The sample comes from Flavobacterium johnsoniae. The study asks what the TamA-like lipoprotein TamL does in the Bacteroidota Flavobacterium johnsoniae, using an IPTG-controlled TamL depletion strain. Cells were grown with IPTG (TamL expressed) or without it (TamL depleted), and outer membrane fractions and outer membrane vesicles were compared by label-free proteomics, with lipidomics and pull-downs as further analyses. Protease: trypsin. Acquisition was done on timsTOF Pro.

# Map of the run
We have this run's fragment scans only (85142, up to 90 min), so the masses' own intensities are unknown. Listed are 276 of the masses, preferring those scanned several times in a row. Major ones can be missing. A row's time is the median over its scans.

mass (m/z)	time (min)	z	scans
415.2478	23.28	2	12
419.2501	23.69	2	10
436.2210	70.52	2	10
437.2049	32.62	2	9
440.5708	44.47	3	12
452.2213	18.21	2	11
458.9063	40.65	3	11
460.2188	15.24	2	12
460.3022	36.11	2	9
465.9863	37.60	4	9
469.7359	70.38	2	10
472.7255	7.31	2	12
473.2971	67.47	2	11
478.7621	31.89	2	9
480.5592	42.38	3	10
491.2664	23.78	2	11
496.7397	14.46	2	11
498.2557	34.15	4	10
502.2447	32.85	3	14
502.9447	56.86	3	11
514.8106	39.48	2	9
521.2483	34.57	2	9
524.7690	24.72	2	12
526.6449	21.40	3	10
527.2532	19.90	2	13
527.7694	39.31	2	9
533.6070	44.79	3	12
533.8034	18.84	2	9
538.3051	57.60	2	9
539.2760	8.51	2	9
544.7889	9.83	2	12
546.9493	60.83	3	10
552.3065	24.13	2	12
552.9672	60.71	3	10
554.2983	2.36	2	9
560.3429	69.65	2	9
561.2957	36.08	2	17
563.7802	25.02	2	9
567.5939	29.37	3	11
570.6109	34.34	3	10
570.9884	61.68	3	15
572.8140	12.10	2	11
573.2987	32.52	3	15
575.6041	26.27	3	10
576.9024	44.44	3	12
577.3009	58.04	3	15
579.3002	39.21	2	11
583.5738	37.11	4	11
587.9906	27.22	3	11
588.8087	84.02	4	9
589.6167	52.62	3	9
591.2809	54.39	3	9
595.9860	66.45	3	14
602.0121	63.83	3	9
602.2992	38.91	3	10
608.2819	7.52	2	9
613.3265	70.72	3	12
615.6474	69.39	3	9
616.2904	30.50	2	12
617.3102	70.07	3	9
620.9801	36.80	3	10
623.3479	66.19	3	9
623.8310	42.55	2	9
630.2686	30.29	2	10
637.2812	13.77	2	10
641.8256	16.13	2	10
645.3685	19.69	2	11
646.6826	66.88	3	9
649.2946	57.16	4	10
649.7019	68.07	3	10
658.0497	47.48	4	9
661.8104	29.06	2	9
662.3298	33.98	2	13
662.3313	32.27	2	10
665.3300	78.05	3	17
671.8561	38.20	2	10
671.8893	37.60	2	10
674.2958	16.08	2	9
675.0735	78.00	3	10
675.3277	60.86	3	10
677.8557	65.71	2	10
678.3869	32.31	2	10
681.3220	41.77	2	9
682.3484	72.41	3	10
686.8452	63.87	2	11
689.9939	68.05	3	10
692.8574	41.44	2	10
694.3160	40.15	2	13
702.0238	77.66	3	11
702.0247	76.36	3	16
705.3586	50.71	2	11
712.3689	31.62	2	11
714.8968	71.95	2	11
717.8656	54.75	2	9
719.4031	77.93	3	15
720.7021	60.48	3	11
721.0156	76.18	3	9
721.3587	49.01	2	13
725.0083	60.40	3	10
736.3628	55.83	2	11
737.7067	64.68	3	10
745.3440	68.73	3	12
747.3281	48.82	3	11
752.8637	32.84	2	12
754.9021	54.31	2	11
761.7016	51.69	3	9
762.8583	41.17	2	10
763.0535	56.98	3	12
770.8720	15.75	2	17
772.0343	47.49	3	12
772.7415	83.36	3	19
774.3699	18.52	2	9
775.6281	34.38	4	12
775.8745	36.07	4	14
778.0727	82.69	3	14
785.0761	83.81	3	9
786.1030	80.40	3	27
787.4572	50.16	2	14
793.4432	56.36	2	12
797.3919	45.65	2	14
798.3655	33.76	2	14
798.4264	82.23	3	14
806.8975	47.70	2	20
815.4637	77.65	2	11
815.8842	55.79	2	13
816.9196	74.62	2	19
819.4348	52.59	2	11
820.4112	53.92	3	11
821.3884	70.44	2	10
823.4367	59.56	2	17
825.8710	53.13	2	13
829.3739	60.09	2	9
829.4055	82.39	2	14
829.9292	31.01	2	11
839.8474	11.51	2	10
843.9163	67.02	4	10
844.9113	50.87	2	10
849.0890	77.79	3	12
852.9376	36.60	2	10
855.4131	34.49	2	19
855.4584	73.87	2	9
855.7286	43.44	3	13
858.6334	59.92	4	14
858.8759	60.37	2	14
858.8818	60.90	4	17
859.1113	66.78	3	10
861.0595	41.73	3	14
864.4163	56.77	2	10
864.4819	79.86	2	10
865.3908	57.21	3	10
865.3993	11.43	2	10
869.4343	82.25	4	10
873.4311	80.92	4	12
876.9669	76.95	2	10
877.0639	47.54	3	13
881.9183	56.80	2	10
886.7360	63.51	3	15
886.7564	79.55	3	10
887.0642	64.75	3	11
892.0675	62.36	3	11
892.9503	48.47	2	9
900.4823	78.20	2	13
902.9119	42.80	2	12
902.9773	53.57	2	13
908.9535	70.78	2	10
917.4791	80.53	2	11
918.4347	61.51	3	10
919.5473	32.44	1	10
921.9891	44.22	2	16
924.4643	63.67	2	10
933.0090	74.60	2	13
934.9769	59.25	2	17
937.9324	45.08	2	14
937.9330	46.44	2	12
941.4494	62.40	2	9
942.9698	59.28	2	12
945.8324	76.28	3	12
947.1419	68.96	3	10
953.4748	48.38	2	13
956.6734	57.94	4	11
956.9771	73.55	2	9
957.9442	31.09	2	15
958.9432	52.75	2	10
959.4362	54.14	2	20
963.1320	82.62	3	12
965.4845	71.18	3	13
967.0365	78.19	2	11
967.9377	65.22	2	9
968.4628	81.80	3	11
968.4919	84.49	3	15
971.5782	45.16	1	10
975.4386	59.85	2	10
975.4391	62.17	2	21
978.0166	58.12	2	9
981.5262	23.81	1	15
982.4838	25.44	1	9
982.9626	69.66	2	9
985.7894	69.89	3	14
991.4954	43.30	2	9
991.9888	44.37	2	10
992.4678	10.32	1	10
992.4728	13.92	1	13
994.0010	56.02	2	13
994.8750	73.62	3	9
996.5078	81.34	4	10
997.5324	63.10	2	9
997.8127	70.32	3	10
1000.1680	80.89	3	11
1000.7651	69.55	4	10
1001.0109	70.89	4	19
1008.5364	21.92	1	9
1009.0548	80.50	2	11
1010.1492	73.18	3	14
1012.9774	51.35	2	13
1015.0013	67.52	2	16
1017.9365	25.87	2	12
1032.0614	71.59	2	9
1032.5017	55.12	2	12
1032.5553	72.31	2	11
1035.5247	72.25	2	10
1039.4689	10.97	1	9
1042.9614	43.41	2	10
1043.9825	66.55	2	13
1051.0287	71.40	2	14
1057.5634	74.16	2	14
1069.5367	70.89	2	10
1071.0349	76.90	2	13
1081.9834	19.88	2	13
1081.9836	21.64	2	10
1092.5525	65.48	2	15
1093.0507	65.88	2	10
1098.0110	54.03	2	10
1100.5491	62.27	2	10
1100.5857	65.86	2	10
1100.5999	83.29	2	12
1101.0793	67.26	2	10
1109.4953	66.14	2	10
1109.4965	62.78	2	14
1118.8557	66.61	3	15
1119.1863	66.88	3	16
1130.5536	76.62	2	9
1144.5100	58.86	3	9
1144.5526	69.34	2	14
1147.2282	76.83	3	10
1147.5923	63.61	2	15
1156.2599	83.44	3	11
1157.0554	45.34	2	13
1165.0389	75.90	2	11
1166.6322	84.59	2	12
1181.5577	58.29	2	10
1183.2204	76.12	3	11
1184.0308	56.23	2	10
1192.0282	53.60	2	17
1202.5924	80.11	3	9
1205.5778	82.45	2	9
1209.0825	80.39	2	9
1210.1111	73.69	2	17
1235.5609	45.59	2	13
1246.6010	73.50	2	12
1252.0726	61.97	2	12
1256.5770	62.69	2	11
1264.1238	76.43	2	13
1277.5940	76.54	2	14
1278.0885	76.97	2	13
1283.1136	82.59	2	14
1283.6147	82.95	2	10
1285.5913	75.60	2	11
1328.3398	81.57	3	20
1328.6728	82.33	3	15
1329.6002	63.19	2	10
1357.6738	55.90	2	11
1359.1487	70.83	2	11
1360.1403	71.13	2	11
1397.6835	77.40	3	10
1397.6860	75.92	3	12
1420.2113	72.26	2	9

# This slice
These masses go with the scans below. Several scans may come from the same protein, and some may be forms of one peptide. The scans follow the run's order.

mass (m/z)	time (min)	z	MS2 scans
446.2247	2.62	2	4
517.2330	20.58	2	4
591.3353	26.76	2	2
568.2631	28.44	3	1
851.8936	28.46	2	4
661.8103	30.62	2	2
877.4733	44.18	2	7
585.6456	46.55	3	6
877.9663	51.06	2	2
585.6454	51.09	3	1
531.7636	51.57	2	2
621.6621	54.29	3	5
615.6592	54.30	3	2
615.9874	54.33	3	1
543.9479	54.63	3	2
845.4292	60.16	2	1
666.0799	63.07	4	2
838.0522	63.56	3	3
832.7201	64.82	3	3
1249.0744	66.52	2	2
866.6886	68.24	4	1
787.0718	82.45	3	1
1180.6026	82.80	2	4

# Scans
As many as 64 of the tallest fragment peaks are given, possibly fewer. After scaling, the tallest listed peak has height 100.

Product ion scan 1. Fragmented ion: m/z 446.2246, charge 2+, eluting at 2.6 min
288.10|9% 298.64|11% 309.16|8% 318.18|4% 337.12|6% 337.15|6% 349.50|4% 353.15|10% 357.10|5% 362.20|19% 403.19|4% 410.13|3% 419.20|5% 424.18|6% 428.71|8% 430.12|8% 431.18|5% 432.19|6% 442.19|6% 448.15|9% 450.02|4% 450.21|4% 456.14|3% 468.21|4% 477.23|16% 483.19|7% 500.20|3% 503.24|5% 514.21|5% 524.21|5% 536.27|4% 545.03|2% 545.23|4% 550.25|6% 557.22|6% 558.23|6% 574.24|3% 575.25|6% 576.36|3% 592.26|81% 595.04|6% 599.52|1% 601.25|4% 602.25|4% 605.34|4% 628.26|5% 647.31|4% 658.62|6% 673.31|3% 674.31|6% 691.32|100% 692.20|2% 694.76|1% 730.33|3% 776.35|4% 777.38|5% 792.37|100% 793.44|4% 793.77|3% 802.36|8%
Peptide: VTVDDTNK
Probability correct: 99%
Protein: TonB-linked outer membrane protein, SusC/RagA family (SAMN05444388_101374, A0A1M5GE35)
Fragment annotation: y3+ +TNK 362.20, y4+ +D 477.23, y5+ +D 592.26, y6+ +V 691.32, y7+ +T 792.37, y5-H2O+ 574.24, y6-H2O+ 673.31

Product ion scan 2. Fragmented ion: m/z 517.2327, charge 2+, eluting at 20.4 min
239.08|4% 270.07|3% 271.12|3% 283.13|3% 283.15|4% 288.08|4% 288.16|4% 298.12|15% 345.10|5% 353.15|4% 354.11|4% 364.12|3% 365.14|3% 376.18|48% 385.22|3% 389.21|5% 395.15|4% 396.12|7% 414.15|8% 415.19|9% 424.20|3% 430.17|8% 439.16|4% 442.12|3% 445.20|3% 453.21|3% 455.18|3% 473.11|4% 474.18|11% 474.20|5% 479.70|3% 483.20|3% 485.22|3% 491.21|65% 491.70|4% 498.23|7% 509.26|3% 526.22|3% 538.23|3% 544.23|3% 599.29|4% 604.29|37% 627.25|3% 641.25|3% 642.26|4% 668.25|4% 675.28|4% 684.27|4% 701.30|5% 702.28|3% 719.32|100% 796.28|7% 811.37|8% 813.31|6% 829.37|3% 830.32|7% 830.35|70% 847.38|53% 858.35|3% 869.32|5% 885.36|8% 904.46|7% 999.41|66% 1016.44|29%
Peptide: WQDLN[Deamidated]GDGK
Probability correct: 99%
Protein: TonB-linked outer membrane protein, SusC/RagA family (SAMN05444388_101374, A0A1M5GE35)
Fragment annotation: y4+ 376.18, y5+ +N[Deamidated] 491.21, y6+ +L 604.29, y7+ +D 719.32, y8+ +Q 847.38, y8++ 424.20, b3+ +WQD 430.17, b7+ 830.32, y5-NH3+ 474.18, y8-H2O+ 829.37, y8-NH3+ 830.35, y8-H2O++ 415.19, b2-NH3+ 298.12, b4-NH3+ 526.22, b7-NH3+ 813.31, internal-N[Deamidated]GD 288.08, internal-N[Deamidated]GDG 345.10

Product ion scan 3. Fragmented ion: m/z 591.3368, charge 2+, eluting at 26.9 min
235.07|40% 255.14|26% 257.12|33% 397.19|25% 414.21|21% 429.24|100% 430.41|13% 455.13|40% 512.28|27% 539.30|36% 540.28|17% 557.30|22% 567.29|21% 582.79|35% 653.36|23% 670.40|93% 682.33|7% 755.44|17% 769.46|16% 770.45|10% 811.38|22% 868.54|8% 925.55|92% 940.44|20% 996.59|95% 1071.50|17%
Peptide: NAAGVVIQPNAK
Probability correct: 99%
Protein: TonB-linked outer membrane protein, SusC/RagA family (SAMN05444388_101374, A0A1M5GE35)
Fragment annotation: y4+ 429.24, y5+ +Q 557.30, y6+ +I 670.40, y7+ +V 769.46, y8+ +V 868.54, y9+ +G 925.55, y10+ +A 996.59, b3+ +NAA 257.12, b6+ +GVV 512.28, y5-NH3+ 540.28, y6-NH3+ 653.36

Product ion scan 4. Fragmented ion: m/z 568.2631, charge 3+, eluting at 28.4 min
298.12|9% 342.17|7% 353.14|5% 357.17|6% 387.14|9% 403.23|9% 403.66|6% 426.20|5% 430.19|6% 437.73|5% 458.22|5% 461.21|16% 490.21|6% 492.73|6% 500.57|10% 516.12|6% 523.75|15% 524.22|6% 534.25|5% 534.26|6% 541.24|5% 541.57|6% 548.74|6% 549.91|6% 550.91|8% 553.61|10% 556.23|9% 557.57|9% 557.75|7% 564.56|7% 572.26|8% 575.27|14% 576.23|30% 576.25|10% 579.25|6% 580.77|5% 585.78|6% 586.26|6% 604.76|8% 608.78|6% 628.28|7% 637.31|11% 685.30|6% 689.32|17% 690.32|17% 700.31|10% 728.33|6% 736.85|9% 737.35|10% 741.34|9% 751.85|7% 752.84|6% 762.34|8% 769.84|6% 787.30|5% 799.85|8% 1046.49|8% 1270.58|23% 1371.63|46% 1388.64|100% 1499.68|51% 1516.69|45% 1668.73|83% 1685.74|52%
Peptide: WQDLNGDGKIDGNDR
Probability correct: 99%
Protein: TonB-linked outer membrane protein, SusC/RagA family (SAMN05444388_101374, A0A1M5GE35)
Fragment annotation: y4+ 461.21, y5+ +D 576.23, y6+ +I 689.32, y8++ +GK 437.73, y10+ +GD 1046.49, y10++ 523.75, y11++ +N 580.77, y12++ +L 637.31, y13+ +D 1388.64, y14+ +Q 1516.69, y11-NH3++ 572.26, y13-NH3+ 1371.63, y14-NH3+ 1499.68, b2-NH3+ 298.12

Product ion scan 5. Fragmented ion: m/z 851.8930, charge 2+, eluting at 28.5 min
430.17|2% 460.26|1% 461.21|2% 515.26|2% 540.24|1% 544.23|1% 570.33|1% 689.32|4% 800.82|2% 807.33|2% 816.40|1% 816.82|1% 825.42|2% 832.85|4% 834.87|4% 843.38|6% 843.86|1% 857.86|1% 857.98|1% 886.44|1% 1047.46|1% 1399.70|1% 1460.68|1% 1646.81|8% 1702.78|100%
Peptide: WQDLNGDGKIDGNDR
Probability correct: 60%
Protein: TonB-linked outer membrane protein, SusC/RagA family (SAMN05444388_101374, A0A1M5GE35), if the peptide is right
Fragment annotation: y4+ 461.21, y6+ +ID 689.32, b3+ +WQD 430.17, prec-NH3++ 843.38, prec+ 1702.78

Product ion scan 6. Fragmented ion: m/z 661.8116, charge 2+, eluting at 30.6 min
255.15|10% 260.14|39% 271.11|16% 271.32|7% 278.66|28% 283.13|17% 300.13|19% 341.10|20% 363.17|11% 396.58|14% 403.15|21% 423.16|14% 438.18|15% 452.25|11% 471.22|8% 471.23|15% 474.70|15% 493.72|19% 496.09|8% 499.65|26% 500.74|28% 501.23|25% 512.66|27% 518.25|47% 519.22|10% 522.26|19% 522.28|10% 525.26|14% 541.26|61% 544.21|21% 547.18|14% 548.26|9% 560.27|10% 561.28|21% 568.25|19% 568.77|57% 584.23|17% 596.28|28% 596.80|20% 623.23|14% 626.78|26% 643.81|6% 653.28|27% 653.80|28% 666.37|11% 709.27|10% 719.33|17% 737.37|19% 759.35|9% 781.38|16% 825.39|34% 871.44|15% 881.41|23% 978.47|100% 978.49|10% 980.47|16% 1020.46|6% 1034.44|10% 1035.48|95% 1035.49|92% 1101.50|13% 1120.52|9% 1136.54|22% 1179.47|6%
Peptide: WTGPGSTNSYPR
Probability correct: 99%
Protein: TonB-linked outer membrane protein, SusC/RagA family (SAMN05444388_101374, A0A1M5GE35)
Fragment annotation: y4+ 522.26, y6+ +TN 737.37, y8+ +GS 881.41, y9+ +P 978.47, y10+ +G 1035.49, y10++ 518.25, y11+ +T 1136.54, y11++ 568.77, y2-NH3+ 255.15, b6-H2O+ 568.25, a2+ 260.14

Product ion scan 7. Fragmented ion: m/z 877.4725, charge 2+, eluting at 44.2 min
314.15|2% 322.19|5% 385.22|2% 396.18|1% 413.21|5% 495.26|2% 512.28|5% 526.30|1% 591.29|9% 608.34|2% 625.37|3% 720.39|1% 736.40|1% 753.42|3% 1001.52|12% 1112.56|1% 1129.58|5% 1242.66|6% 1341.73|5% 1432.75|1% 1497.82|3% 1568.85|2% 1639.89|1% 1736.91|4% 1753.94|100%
Against scan 3, this peptide measures about 572.27 Da heavier. The peaks in common include scan 3's b6+. Shifted by that mass: scan 3's y4+ to 1001.52 (y9+ here), y5+ to 1129.58 (y10+ here), y6+ to 1242.66 (y11+ here), y7+ to 1341.73 (y12+ here), y9+ to 1497.82 (y14+ here).
Peptide: NAAGVVIQPNAKPGDFR
Probability correct: 99%
Protein: TonB-linked outer membrane protein, SusC/RagA family (SAMN05444388_101374, A0A1M5GE35)
Fragment annotation: y2+ +FR 322.19, y5+ +PGD 591.29, y9+ 1001.52, y10+ +Q 1129.58, y11+ +I 1242.66, y12+ +V 1341.73, y14+ +GV 1497.82, y15+ +A 1568.85, y16+ +A 1639.89, b4+ 314.15, b5+ +V 413.21, b6+ +V 512.28, b7+ +I 625.37, b8+ +Q 753.42, b15+ 1432.75, y10-NH3+ 1112.56, b5-NH3+ 396.18, b6-NH3+ 495.26, b7-NH3+ 608.34, b8-NH3+ 736.40, a5+ 385.22, prec+ 1753.94

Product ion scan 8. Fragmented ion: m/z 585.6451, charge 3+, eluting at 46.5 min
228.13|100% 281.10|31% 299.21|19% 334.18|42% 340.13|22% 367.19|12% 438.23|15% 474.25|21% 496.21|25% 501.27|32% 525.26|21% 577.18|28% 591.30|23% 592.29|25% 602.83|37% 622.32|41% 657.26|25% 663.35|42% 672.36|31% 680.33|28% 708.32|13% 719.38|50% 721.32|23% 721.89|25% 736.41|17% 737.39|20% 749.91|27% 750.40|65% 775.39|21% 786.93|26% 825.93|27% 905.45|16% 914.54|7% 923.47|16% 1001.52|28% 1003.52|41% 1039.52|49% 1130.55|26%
Relative to scan 7, the neutral mass is about 0.98 Da heavier. The peaks in common include that scan's y5+ and y9+. Shifted by that mass: that scan's y10+ to 1130.55.
Peptide: NAAGVVIQ[Deamidated]PNAKPGDFR
Probability correct: 85%
Protein: TonB-linked outer membrane protein, SusC/RagA family (SAMN05444388_101374, A0A1M5GE35)
Fragment annotation: y5+ 591.30, y6+ +K 719.38, y9+ +PNA 1001.52, y9++ 501.27, y10+ +Q[Deamidated] 1130.55, y11++ +I 622.32, y14++ +GVV 749.91, y12-NH3++ 663.35, b8-H2O+ 736.41, b8-NH3+ 737.39, internal-AGV 228.13

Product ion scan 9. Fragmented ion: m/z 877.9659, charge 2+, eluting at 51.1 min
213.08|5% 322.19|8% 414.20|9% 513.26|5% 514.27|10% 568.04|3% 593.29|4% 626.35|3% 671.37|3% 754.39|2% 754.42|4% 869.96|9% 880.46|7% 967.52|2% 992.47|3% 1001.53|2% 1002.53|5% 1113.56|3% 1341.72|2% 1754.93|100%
Against scan 7, this peptide measures about 0.99 Da heavier. The peaks in common include scan 7's y2+, y9+ and y12+. Shifted by that mass: that scan's b5+ to 414.20, b6+ to 513.26, b7+ to 626.35, b8+ to 754.42.
Peptide: N[Deamidated]AAGVVIQPNAKPGDFR
Probability correct: 75%
Protein: TonB-linked outer membrane protein, SusC/RagA family (SAMN05444388_101374, A0A1M5GE35), if the peptide is right
Fragment annotation: y2+ +FR 322.19, y9+ 1001.53, y12+ +VIQ 1341.72, y12++ 671.37, b5+ 414.20, b6+ +V 513.26, b7+ +I 626.35, b8+ +Q 754.42, prec+ 1754.93

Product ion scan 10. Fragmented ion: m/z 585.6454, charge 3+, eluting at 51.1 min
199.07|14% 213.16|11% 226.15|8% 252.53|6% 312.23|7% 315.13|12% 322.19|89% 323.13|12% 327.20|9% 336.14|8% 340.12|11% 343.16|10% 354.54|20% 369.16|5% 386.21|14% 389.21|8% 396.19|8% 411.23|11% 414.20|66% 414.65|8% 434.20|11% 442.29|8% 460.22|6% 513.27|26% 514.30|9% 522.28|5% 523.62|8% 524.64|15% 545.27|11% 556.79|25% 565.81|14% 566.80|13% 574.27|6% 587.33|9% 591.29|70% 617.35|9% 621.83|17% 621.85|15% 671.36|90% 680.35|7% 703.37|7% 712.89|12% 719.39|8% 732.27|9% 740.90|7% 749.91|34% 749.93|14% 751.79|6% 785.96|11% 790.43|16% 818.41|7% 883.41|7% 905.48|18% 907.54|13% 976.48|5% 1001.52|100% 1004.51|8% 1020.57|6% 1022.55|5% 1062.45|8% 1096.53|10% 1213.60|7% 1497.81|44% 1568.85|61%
The same precursor as scan 8, but 5 min later. A modification may sit on another residue here, which would move the fragments between the two sites. The peaks in common include that scan's y5+, y6+ and y9+.
Peptide: N[Deamidated]AAGVVIQPNAKPGDFR
Probability correct: 90%
Protein: TonB-linked outer membrane protein, SusC/RagA family (SAMN05444388_101374, A0A1M5GE35)
Fragment annotation: y2+ +FR 322.19, y5+ +PGD 591.29, y6+ +K 719.39, y7+ +A 790.43, y9+ +PN 1001.52, y11++ +IQ 621.83, y12++ +V 671.36, y14+ +GV 1497.81, y15+ +A 1568.85, y15+++ 523.62, b4+ 315.13, b5+ +V 414.20, b6+ +V 513.27, y5-NH3+ 574.27, y10-NH3++ 556.79, y14-NH3++ 740.90, b5-H2O+ 396.19, internal-VVI 312.23, internal-AGVV 327.20, internal-PNAK 411.23

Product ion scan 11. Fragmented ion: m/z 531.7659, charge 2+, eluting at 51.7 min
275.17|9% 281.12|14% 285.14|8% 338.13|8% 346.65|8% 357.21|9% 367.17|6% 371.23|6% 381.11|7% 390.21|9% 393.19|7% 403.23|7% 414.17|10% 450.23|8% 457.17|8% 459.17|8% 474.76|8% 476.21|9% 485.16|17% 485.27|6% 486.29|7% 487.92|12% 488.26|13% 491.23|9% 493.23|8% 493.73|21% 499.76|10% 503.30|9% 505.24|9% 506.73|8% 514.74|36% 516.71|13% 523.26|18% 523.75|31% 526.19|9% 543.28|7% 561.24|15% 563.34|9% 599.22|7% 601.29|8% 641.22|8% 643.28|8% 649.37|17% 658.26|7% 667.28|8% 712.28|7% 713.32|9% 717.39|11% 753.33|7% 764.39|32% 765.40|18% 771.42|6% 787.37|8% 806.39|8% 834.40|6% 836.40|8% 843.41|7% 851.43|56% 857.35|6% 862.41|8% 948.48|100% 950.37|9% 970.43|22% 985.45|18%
Peptide: NPSDFNLQK
Probability correct: 99%
Protein: TonB-linked outer membrane protein, SusC/RagA family (SAMN05444388_101374, A0A1M5GE35)
Fragment annotation: y2+ +QK 275.17, y5+ +FNL 649.37, y6+ +D 764.39, y7+ +S 851.43, y8+ +P 948.48, b4+ 414.17, b5+ +F 561.24, y3-NH3+ 371.23, y4-NH3+ 485.27, y7-NH3+ 834.40, b3-H2O+ 281.12, b6-NH3+ 658.26, prec-NH3++ 523.26

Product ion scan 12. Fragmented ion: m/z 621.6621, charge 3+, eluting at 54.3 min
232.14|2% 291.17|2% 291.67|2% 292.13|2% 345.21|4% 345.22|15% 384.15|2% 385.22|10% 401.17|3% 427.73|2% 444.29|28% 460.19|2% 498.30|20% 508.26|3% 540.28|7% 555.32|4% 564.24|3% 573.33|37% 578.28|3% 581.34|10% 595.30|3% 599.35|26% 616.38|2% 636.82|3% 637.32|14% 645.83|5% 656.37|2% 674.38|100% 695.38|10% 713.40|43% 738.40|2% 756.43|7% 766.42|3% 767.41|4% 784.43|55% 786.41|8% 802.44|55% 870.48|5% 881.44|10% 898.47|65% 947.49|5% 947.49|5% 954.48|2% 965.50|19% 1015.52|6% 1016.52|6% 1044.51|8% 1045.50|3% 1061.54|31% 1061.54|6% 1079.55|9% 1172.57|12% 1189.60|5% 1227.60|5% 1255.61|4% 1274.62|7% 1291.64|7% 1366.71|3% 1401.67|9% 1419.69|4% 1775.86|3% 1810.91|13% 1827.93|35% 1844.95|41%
Peptide: RLDITNANYQTEVLGR
Probability correct: 99%
Protein: TonB-linked outer membrane protein, SusC/RagA family (SAMN05444388_101374, A0A1M5GE35)
Fragment annotation: y2+ +GR 232.14, y3+ +L 345.22, y4+ +V 444.29, y5+ +E 573.33, y6+ +T 674.38, y7+ +Q 802.44, y8+ +Y 965.50, y9+ +N 1079.55, y9++ 540.28, b3+ +RLD 385.22, b4+ +I 498.30, b5+ +T 599.35, b6+ +N 713.40, b7+ +A 784.43, b8+ +N 898.47, b9+ +Y 1061.54, b10+ +Q 1189.60, b10++ 595.30, b11++ +T 645.83, b12+ +E 1419.69, y5-H2O+ 555.32, y6-H2O+ 656.37, y8-H2O+ 947.49, b5-H2O+ 581.34, b5-H2O++ 291.17, b6-H2O+ 695.38, b7-H2O+ 766.42, b7-NH3+ 767.41, b8-NH3+ 881.44, b9-NH3+ 1044.51, b10-NH3+ 1172.57, b11-H2O++ 636.82, b11-NH3++ 637.32, b12-H2O+ 1401.67, a7+ 756.43, a8+ 870.48, internal-YQ 292.13

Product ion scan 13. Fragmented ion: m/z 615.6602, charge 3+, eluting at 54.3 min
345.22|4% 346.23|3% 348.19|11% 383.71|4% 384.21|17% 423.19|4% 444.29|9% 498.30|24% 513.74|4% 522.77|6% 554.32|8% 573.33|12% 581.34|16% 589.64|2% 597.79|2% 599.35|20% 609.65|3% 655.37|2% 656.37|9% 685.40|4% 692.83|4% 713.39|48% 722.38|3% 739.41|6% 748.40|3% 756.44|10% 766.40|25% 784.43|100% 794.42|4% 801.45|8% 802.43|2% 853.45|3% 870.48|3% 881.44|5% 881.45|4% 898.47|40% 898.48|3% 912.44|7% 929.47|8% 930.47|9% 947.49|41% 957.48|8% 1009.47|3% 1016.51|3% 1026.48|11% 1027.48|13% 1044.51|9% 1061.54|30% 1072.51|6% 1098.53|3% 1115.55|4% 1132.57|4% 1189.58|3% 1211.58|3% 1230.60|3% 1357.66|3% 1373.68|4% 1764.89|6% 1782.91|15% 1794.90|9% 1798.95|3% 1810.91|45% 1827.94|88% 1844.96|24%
Against scan 12, this peptide measures about 18.01 Da lighter. The peaks in common include scan 12's b5+, b6+, b7+, b8+, b9+, y3+, y4+ and y5+. Moved by the same mass: scan 12's y6+ to 656.37, y8+ to 947.49.
Peptide: RLDITNANYQT[Dehydrated]EVLGR
Probability correct: 85%
Protein: TonB-linked outer membrane protein, SusC/RagA family (SAMN05444388_101374, A0A1M5GE35)
Fragment annotation: y3+ +LGR 345.22, y4+ +V 444.29, y5+ +E 573.33, y6+ +T[Dehydrated] 656.37, y8+ +YQ 947.49, y10+ +AN 1132.57, b4+ 498.30, b5+ +T 599.35, b6+ +N 713.39, b7+ +A 784.43, b8+ +N 898.47, b9+ +Y 1061.54, y8-NH3+ 930.47, y10-NH3+ 1115.55, b5-H2O+ 581.34, b6-H2O++ 348.19, b7-H2O++ 383.71, b8-NH3+ 881.45, b9-NH3+ 1044.51, b12-NH3++ 692.83, a6+ 685.40, a7+ 756.44, a8+ 870.48, prec-H2O+++ 609.65, prec+ 1844.96

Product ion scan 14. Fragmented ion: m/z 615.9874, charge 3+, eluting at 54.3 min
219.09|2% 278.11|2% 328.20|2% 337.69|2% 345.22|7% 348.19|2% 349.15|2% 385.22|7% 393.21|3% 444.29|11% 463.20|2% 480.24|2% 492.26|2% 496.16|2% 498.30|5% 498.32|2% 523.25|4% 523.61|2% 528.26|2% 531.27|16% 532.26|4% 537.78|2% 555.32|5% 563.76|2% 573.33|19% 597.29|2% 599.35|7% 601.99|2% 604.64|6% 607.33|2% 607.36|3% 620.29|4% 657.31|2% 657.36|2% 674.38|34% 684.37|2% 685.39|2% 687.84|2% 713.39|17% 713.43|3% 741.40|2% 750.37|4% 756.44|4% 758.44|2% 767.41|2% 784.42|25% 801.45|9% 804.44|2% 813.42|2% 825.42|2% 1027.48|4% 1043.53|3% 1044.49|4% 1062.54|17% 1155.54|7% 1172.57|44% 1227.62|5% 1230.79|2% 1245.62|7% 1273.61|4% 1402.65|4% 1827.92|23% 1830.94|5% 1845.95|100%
Relative to scan 12, this peptide measures about 17.02 Da lighter. The peaks in common include that scan's b4+, b5+, b6+, b7+, y3+, y4+, y5+ and y6+. Shifted by that mass: that scan's b10+ to 1172.57, b12+ to 1402.65.
Peptide: RLDITNANYQ[Ammonia-loss]TEVLGR
Probability correct: 70%
Protein: TonB-linked outer membrane protein, SusC/RagA family (SAMN05444388_101374, A0A1M5GE35), if the peptide is right
Fragment annotation: y3+ +LGR 345.22, y4+ +V 444.29, y5+ +E 573.33, y6+ +T 674.38, y6++ 337.69, y7++ +Q[Ammonia-loss] 393.21, b3+ +RLD 385.22, b4+ +I 498.30, b5+ +T 599.35, b6+ +N 713.39, b7+ +A 784.42, b9++ +NY 531.27, b10+ +Q[Ammonia-loss] 1172.57, b11+ +T 1273.61, b12+ +E 1402.65, y3-NH3+ 328.20, y5-H2O+ 555.32, y6-NH3+ 657.36, y9-NH3++ 523.25, b6-H2O++ 348.19, b7-NH3+ 767.41, b9-H2O+ 1043.53, b10-NH3+ 1155.54, a7+ 756.44, a11+ 1245.62, prec+ 1845.95, internal-NY 278.11, internal-ANY 349.15

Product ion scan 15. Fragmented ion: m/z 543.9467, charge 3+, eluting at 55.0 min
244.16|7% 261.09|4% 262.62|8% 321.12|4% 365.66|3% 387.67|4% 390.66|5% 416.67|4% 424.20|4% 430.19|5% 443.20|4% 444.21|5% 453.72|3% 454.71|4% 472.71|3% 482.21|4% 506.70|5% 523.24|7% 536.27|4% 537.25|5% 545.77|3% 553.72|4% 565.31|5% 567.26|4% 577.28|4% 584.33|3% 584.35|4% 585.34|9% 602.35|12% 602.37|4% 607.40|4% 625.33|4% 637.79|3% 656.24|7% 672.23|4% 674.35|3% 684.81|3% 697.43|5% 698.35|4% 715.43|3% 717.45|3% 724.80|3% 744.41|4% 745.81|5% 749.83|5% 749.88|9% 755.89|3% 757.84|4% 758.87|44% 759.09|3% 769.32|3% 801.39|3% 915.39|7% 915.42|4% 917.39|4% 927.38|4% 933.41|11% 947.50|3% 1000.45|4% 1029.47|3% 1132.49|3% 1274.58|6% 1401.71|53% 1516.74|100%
Peptide: IDGND[Dehydrated]RDFLGTSLPK
Probability correct: 10%
Other candidates: IDGNDRD[Dehydrated]FLGTSLPK 10%; ID[Dehydrated]GNDRDFLGTSLPK 5%
Protein: TonB-linked outer membrane protein, SusC/RagA family (SAMN05444388_101374, A0A1M5GE35), if the peptide is right
Fragment annotation under the best match: y2+ +PK 244.16, y6+ 602.35, y7+ +L 715.43, y13+ 1401.71, y14+ +D 1516.74, y14++ 758.87, b8+ 915.39, y6-H2O+ 584.33, y7-H2O+ 697.43

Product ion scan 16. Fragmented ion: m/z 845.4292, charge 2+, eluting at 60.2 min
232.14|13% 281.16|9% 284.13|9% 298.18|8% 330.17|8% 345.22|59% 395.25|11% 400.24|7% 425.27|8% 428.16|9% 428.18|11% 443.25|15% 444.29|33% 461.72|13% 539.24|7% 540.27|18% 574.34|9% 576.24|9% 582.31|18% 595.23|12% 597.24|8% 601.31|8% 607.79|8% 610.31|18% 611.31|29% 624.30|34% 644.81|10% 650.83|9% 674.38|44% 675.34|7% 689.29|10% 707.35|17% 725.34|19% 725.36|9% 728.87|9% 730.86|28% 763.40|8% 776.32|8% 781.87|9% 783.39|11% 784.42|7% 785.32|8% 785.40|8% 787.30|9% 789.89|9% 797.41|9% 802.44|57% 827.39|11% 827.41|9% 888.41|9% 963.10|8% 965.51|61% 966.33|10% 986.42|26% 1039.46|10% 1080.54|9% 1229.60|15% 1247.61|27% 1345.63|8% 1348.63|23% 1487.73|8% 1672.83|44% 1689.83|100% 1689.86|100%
Peptide: LDITNAN[Ammonia-loss]YQTEVLGR
Probability correct: 40%
Other candidates: LDITN[Ammonia-loss]ANYQTEVLGR 35%
Protein: TonB-linked outer membrane protein, SusC/RagA family (SAMN05444388_101374, A0A1M5GE35), if the peptide is right
Fragment annotation under the best match: y2+ +GR 232.14, y3+ +L 345.22, y4+ +V 444.29, y6+ +TE 674.38, y7+ +Q 802.44, y8+ +Y 965.51, y11+ +NAN[Ammonia-loss] 1247.61, y11++ 624.30, y12+ +T 1348.63, b4+ 443.25, b7+ +NAN[Ammonia-loss] 725.34, b8+ +Y 888.41, b12+ 1345.63, y7-H2O+ 784.42, y7-NH3+ 785.40, y11-H2O+ 1229.60, b5-NH3+ 540.27, b6-H2O+ 610.31, b6-NH3+ 611.31, b7-H2O+ 707.35, prec+ 1689.83

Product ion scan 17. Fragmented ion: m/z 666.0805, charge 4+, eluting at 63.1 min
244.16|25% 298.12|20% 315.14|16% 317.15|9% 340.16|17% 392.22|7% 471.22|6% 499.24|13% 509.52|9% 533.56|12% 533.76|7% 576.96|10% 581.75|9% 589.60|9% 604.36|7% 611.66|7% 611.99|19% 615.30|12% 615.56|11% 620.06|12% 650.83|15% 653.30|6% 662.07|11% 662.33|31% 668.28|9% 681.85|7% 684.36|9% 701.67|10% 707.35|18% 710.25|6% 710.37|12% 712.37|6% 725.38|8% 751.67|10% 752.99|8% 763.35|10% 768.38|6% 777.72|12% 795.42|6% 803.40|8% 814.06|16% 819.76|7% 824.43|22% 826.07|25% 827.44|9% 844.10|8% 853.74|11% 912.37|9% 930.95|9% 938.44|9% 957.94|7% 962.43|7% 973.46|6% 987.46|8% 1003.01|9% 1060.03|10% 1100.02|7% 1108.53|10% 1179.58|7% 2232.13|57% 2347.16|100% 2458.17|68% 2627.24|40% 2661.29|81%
Compared with scan 4, this peptide measures about 958.53 Da heavier. Shifted by that mass, divided by the ion's charge: scan 4's y10++ to 1003.01 (y19++ here), y11++ to 1060.03 (y20++ here), y13+ to 2347.16 (y22+ here).
Peptide: WQDLNGDGKIDGNDRDFLGTSLPK
Probability correct: 90%
Protein: TonB-linked outer membrane protein, SusC/RagA family (SAMN05444388_101374, A0A1M5GE35)
Fragment annotation: y2+ +PK 244.16, y12++ 681.85, y13++ +G 710.37, y15++ +ID 824.43, y17+++ +GK 611.66, y19++ +GD 1003.01, y20++ +N 1060.03, y21+ +L 2232.13, y22+ +D 2347.16, b2+ +WQ 315.14, y23-NH3+ 2458.17, b2-NH3+ 298.12, prec+ 2661.29, internal-QDLN 471.22

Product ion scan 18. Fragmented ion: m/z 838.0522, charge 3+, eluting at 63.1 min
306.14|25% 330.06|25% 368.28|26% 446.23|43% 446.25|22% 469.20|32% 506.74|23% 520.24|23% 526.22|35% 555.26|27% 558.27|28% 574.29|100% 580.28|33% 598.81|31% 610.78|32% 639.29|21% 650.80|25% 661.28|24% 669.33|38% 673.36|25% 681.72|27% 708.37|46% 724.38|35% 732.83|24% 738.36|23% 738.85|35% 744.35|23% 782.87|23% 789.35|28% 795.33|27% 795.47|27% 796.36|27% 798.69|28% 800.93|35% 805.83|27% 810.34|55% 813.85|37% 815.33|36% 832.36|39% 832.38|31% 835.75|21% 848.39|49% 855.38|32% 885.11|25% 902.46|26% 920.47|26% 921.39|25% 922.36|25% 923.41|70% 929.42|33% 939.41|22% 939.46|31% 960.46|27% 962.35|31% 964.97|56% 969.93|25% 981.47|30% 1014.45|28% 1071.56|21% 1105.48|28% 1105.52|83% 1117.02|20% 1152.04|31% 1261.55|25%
Peptide: YTGFDPEIGGPTTAGM[Oxidation]NNVQGVDR
Probability correct: 90%
Protein: TonB-linked outer membrane protein, SusC/RagA family (SAMN05444388_101374, A0A1M5GE35)
Fragment annotation: y4+ 446.23, y5+ +Q 574.29, y6+ +V 673.36, y10+ 1105.52, y12++ +TA 639.29, y14++ +PT 738.36, y19++ 964.97, b4+ 469.20, b7+ +DPE 810.34, b8+ +I 923.41, prec-NH3+++ 832.38

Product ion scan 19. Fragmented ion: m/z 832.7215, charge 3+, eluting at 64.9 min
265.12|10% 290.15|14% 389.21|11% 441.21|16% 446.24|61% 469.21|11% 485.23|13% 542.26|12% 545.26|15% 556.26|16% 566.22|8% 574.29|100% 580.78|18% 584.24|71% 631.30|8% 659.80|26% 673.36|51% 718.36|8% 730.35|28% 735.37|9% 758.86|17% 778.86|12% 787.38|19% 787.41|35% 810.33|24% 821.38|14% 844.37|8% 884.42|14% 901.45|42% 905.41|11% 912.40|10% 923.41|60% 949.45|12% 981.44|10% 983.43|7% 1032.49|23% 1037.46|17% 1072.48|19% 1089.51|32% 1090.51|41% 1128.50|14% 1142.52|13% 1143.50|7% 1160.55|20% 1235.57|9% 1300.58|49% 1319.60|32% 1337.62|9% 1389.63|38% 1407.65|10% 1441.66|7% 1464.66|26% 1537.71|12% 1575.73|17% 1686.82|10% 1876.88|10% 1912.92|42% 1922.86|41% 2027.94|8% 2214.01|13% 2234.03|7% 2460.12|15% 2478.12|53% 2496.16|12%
Compared with scan 18, the neutral mass is about 15.99 Da lighter. The peaks in common include that scan's b4+, b7+, b8+, y4+, y5+ and y6+. Moved by the same mass, divided by the ion's charge: scan 18's y10+ to 1089.51, y12++ to 631.30, y14++ to 730.35.
Peptide: YTGFDPEIGGPTTAGMNNVQGVDR
Probability correct: 99%
Protein: TonB-linked outer membrane protein, SusC/RagA family (SAMN05444388_101374, A0A1M5GE35)
Fragment annotation: y2+ +DR 290.15, y3+ +V 389.21, y4+ +G 446.24, y5+ +Q 574.29, y6+ +V 673.36, y7+ +N 787.41, y8+ +N 901.45, y9+ +M 1032.49, y10+ +G 1089.51, y10++ 545.26, y11+ +A 1160.55, y11++ 580.78, y12++ +T 631.30, y14++ +PT 730.35, y15++ +G 758.86, y16++ +G 787.38, y17+ +I 1686.82, y19+ +PE 1912.92, y20+ +D 2027.94, b2+ +YT 265.12, b4+ +GF 469.21, b5+ +D 584.24, b7+ +PE 810.33, b8+ +I 923.41, b10+ +GG 1037.46, b12+ +PT 1235.57, b14+ +TA 1407.65, b15+ +G 1464.66, b19+ 1922.86, y8-NH3+ 884.42, y10-NH3+ 1072.48, y11-H2O+ 1142.52, y16-NH3++ 778.86, y22-H2O+ 2214.01, b5-H2O+ 566.22, b8-H2O+ 905.41, b14-H2O+ 1389.63, a4+ 441.21, prec+ 2496.16, y10+ iso1 1090.51

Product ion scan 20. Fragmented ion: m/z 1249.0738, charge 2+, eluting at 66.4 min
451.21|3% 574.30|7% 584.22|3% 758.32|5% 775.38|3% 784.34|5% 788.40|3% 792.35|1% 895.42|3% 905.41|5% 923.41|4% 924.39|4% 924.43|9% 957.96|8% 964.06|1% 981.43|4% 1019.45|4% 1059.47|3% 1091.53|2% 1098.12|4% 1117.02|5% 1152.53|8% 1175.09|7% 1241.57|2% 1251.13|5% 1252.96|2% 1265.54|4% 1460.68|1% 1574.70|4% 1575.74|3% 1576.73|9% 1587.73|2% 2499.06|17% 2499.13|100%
Peptide: YTGFDPEIGGPTTAGMNN[Deamidated]VQGVDR
Probability correct: 45%
Other candidates: YTGFDPEIGGPTTAGMN[Deamidated]NVQGVDR 10%
Protein: TonB-linked outer membrane protein, SusC/RagA family (SAMN05444388_101374, A0A1M5GE35), if the peptide is right
Fragment annotation under the best match: y5+ 574.30, y7+ +N[Deamidated]V 788.40, y14+ 1460.68, y16+ +GG 1574.70, y22++ 1117.02, b8+ 923.41, b8-H2O+ 905.41, b10-H2O+ 1019.45, a8+ 895.42

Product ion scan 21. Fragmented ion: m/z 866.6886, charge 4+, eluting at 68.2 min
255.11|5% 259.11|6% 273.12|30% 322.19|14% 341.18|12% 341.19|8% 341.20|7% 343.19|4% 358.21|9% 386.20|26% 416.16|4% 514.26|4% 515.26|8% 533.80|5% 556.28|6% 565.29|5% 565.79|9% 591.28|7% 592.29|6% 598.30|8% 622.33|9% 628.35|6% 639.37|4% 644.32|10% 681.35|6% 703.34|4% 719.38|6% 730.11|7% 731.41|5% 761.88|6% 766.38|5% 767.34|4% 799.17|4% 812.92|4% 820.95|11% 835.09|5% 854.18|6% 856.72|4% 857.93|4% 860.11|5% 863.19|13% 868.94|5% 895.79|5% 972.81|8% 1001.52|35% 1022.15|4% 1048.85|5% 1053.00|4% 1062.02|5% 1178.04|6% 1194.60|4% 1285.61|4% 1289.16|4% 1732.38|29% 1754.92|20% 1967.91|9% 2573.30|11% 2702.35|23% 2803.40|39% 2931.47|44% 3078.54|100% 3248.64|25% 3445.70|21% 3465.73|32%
Relative to scan 10, the neutral mass is about 1708.81 Da heavier. Recurring here: scan 10's y2+, y5+, y6+ and y9+.
Peptide: TNGIFQTQADIDNYKNAAGVVIQ[Deamidated]PNAKPGDFR
Probability correct: 60%
Other candidates: TNGIFQTQADIDNYKN[Deamidated]AAGVVIQPNAKPGDFR 30%
Protein: TonB-linked outer membrane protein, SusC/RagA family (SAMN05444388_101374, A0A1M5GE35)
Fragment annotation under the best match: y2+ +FR 322.19, y5+ +PGD 591.28, y6+ +K 719.38, y9+ +PNA 1001.52, y10++ +Q[Deamidated] 565.79, y11++ +I 622.33, y16++ 820.95, y17+ +N 1754.92, y18+++ +K 628.35, y22++ 1194.60, y23+++ +D 835.09, y25+ +QA 2702.35, y26+ +T 2803.40, y27+ +Q 2931.47, y28+ +F 3078.54, y30+ +GI 3248.64, y30++++ 812.92, b3+ +TNG 273.12, b4+ +I 386.20, b3-H2O+ 255.11, b5-H2O+ 515.26, b20-NH3++ 1053.00, a4+ 358.21, prec++ 1732.38

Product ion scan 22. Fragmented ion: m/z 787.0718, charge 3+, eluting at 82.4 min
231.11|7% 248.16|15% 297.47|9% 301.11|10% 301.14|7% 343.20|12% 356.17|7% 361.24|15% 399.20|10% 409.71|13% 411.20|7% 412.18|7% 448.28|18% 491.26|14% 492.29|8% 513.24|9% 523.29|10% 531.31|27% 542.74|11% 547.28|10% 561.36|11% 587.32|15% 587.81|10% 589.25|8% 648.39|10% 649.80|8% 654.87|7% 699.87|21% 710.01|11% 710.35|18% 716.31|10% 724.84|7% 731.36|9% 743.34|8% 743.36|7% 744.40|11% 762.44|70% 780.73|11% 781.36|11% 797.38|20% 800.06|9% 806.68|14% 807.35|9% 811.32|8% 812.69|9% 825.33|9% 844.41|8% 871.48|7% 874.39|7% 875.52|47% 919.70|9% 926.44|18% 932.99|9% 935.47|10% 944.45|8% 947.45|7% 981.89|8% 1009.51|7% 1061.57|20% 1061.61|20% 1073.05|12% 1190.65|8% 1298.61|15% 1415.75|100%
Peptide: TIQFGYSFPQEWINSISLTK
Probability correct: 99%
Protein: TonB-linked outer membrane protein, SusC/RagA family (SAMN05444388_101374, A0A1M5GE35)
Fragment annotation: y2+ +TK 248.16, y3+ +L 361.24, y4+ +S 448.28, y5+ +I 561.36, y6+ +S 648.39, y7+ +N 762.44, y8+ +I 875.52, y9+ +W 1061.61, y9++ 531.31, y10+ +E 1190.65, y12+ +PQ 1415.75, y16++ 935.47, y18++ +QF 1073.05, b3+ +TIQ 343.20, b5+ +FG 547.28, b6+ +Y 710.35, b7+ +S 797.38, b8+ +F 944.45, b11+ +PQE 1298.61, y10-NH3++ 587.32, y12-NH3++ 699.87, b8-H2O+ 926.44

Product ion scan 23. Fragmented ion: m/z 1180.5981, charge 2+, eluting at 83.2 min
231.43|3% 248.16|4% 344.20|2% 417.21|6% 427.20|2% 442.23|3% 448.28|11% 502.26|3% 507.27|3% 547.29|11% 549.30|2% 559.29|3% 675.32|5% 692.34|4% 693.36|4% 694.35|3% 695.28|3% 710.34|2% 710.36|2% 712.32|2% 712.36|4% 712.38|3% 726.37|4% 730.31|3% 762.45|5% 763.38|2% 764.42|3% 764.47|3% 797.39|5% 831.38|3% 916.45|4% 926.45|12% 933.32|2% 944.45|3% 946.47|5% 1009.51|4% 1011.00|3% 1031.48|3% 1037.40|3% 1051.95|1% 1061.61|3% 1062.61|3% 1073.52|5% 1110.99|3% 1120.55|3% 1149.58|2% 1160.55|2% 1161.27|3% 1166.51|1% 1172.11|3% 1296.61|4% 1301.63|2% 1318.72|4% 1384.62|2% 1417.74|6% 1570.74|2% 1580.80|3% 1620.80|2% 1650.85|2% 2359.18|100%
Relative to scan 22, the neutral mass is about 0.99 Da heavier. The peaks in common include scan 22's b5+, b6+, b7+, b8+, y2+, y4+, y7+ and y9+. Moved by the same mass, divided by the ion's charge: scan 22's y18++ to 1073.52.
Peptide: TIQFGYSFPQ[Deamidated]EWINSISLTK
Probability correct: 80%
Other candidates: TIQFGYSFPQEWINSISLTK isolated at M+1 5%
Protein: TonB-linked outer membrane protein, SusC/RagA family (SAMN05444388_101374, A0A1M5GE35)
Fragment annotation under the best match: y2+ +TK 248.16, y4+ +SL 448.28, y7+ +NSI 762.45, y9+ +WI 1061.61, y14+ 1650.85, y17++ +FGY 1009.51, y18++ +Q 1073.52, b5+ 547.29, b6+ +Y 710.36, b7+ +S 797.39, b8+ +F 944.45, b6-H2O+ 692.34, b8-H2O+ 926.45, y9+ iso1 1062.61

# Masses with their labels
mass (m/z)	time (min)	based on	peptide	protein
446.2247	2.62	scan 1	VTVDDTNK	TonB-linked outer membrane protein, SusC/RagA family (A0A1M5GE35)
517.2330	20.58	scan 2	WQDLN[Deamidated]GDGK	TonB-linked outer membrane protein, SusC/RagA family (A0A1M5GE35)
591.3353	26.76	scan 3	NAAGVVIQPNAK	TonB-linked outer membrane protein, SusC/RagA family (A0A1M5GE35)
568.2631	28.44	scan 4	WQDLNGDGKIDGNDR	TonB-linked outer membrane protein, SusC/RagA family (A0A1M5GE35)
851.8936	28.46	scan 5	WQDLNGDGKIDGNDR (uncertain)	TonB-linked outer membrane protein, SusC/RagA family (A0A1M5GE35), if the peptide is right
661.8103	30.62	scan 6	WTGPGSTNSYPR	TonB-linked outer membrane protein, SusC/RagA family (A0A1M5GE35)
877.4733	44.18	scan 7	NAAGVVIQPNAKPGDFR	TonB-linked outer membrane protein, SusC/RagA family (A0A1M5GE35)
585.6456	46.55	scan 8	NAAGVVIQ[Deamidated]PNAKPGDFR	TonB-linked outer membrane protein, SusC/RagA family (A0A1M5GE35)
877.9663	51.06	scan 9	N[Deamidated]AAGVVIQPNAKPGDFR (uncertain)	TonB-linked outer membrane protein, SusC/RagA family (A0A1M5GE35), if the peptide is right
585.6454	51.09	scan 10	N[Deamidated]AAGVVIQPNAKPGDFR	TonB-linked outer membrane protein, SusC/RagA family (A0A1M5GE35)
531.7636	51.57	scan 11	NPSDFNLQK	TonB-linked outer membrane protein, SusC/RagA family (A0A1M5GE35)
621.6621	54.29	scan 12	RLDITNANYQTEVLGR	TonB-linked outer membrane protein, SusC/RagA family (A0A1M5GE35)
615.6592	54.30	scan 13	RLDITNANYQT[Dehydrated]EVLGR	TonB-linked outer membrane protein, SusC/RagA family (A0A1M5GE35)
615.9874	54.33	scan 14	RLDITNANYQ[Ammonia-loss]TEVLGR (uncertain)	TonB-linked outer membrane protein, SusC/RagA family (A0A1M5GE35), if the peptide is right
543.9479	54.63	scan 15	IDGND[Dehydrated]RDFLGTSLPK (only a guess)	TonB-linked outer membrane protein, SusC/RagA family (A0A1M5GE35), if the peptide is right
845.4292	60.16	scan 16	LDITNAN[Ammonia-loss]YQTEVLGR (only a guess)	TonB-linked outer membrane protein, SusC/RagA family (A0A1M5GE35), if the peptide is right
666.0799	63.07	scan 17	WQDLNGDGKIDGNDRDFLGTSLPK	TonB-linked outer membrane protein, SusC/RagA family (A0A1M5GE35)
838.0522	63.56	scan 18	YTGFDPEIGGPTTAGM[Oxidation]NNVQGVDR	TonB-linked outer membrane protein, SusC/RagA family (A0A1M5GE35)
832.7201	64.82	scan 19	YTGFDPEIGGPTTAGMNNVQGVDR	TonB-linked outer membrane protein, SusC/RagA family (A0A1M5GE35)
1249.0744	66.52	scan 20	YTGFDPEIGGPTTAGMNN[Deamidated]VQGVDR (only a guess)	TonB-linked outer membrane protein, SusC/RagA family (A0A1M5GE35), if the peptide is right
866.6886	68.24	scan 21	TNGIFQTQADIDNYKNAAGVVIQ[Deamidated]PNAKPGDFR (site uncertain)	TonB-linked outer membrane protein, SusC/RagA family (A0A1M5GE35)
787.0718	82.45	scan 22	TIQFGYSFPQEWINSISLTK	TonB-linked outer membrane protein, SusC/RagA family (A0A1M5GE35)
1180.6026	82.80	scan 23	TIQFGYSFPQ[Deamidated]EWINSISLTK (uncertain)	TonB-linked outer membrane protein, SusC/RagA family (A0A1M5GE35)

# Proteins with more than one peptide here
- Scans 1, 2, 3, 4, 6, 7, 8, 10, 11, 12, 13, 17, 18, 19, 21, 22 and 23: 12 peptides of TonB-linked outer membrane protein, SusC/RagA family (SAMN05444388_101374, A0A1M5GE35). These scans cover residues 830-885, 919-954, 958-966, 974-993 and 1009-1032 of its 1049 residues. Scans 5, 9, 14, 15, 16 and 20 may belong here too.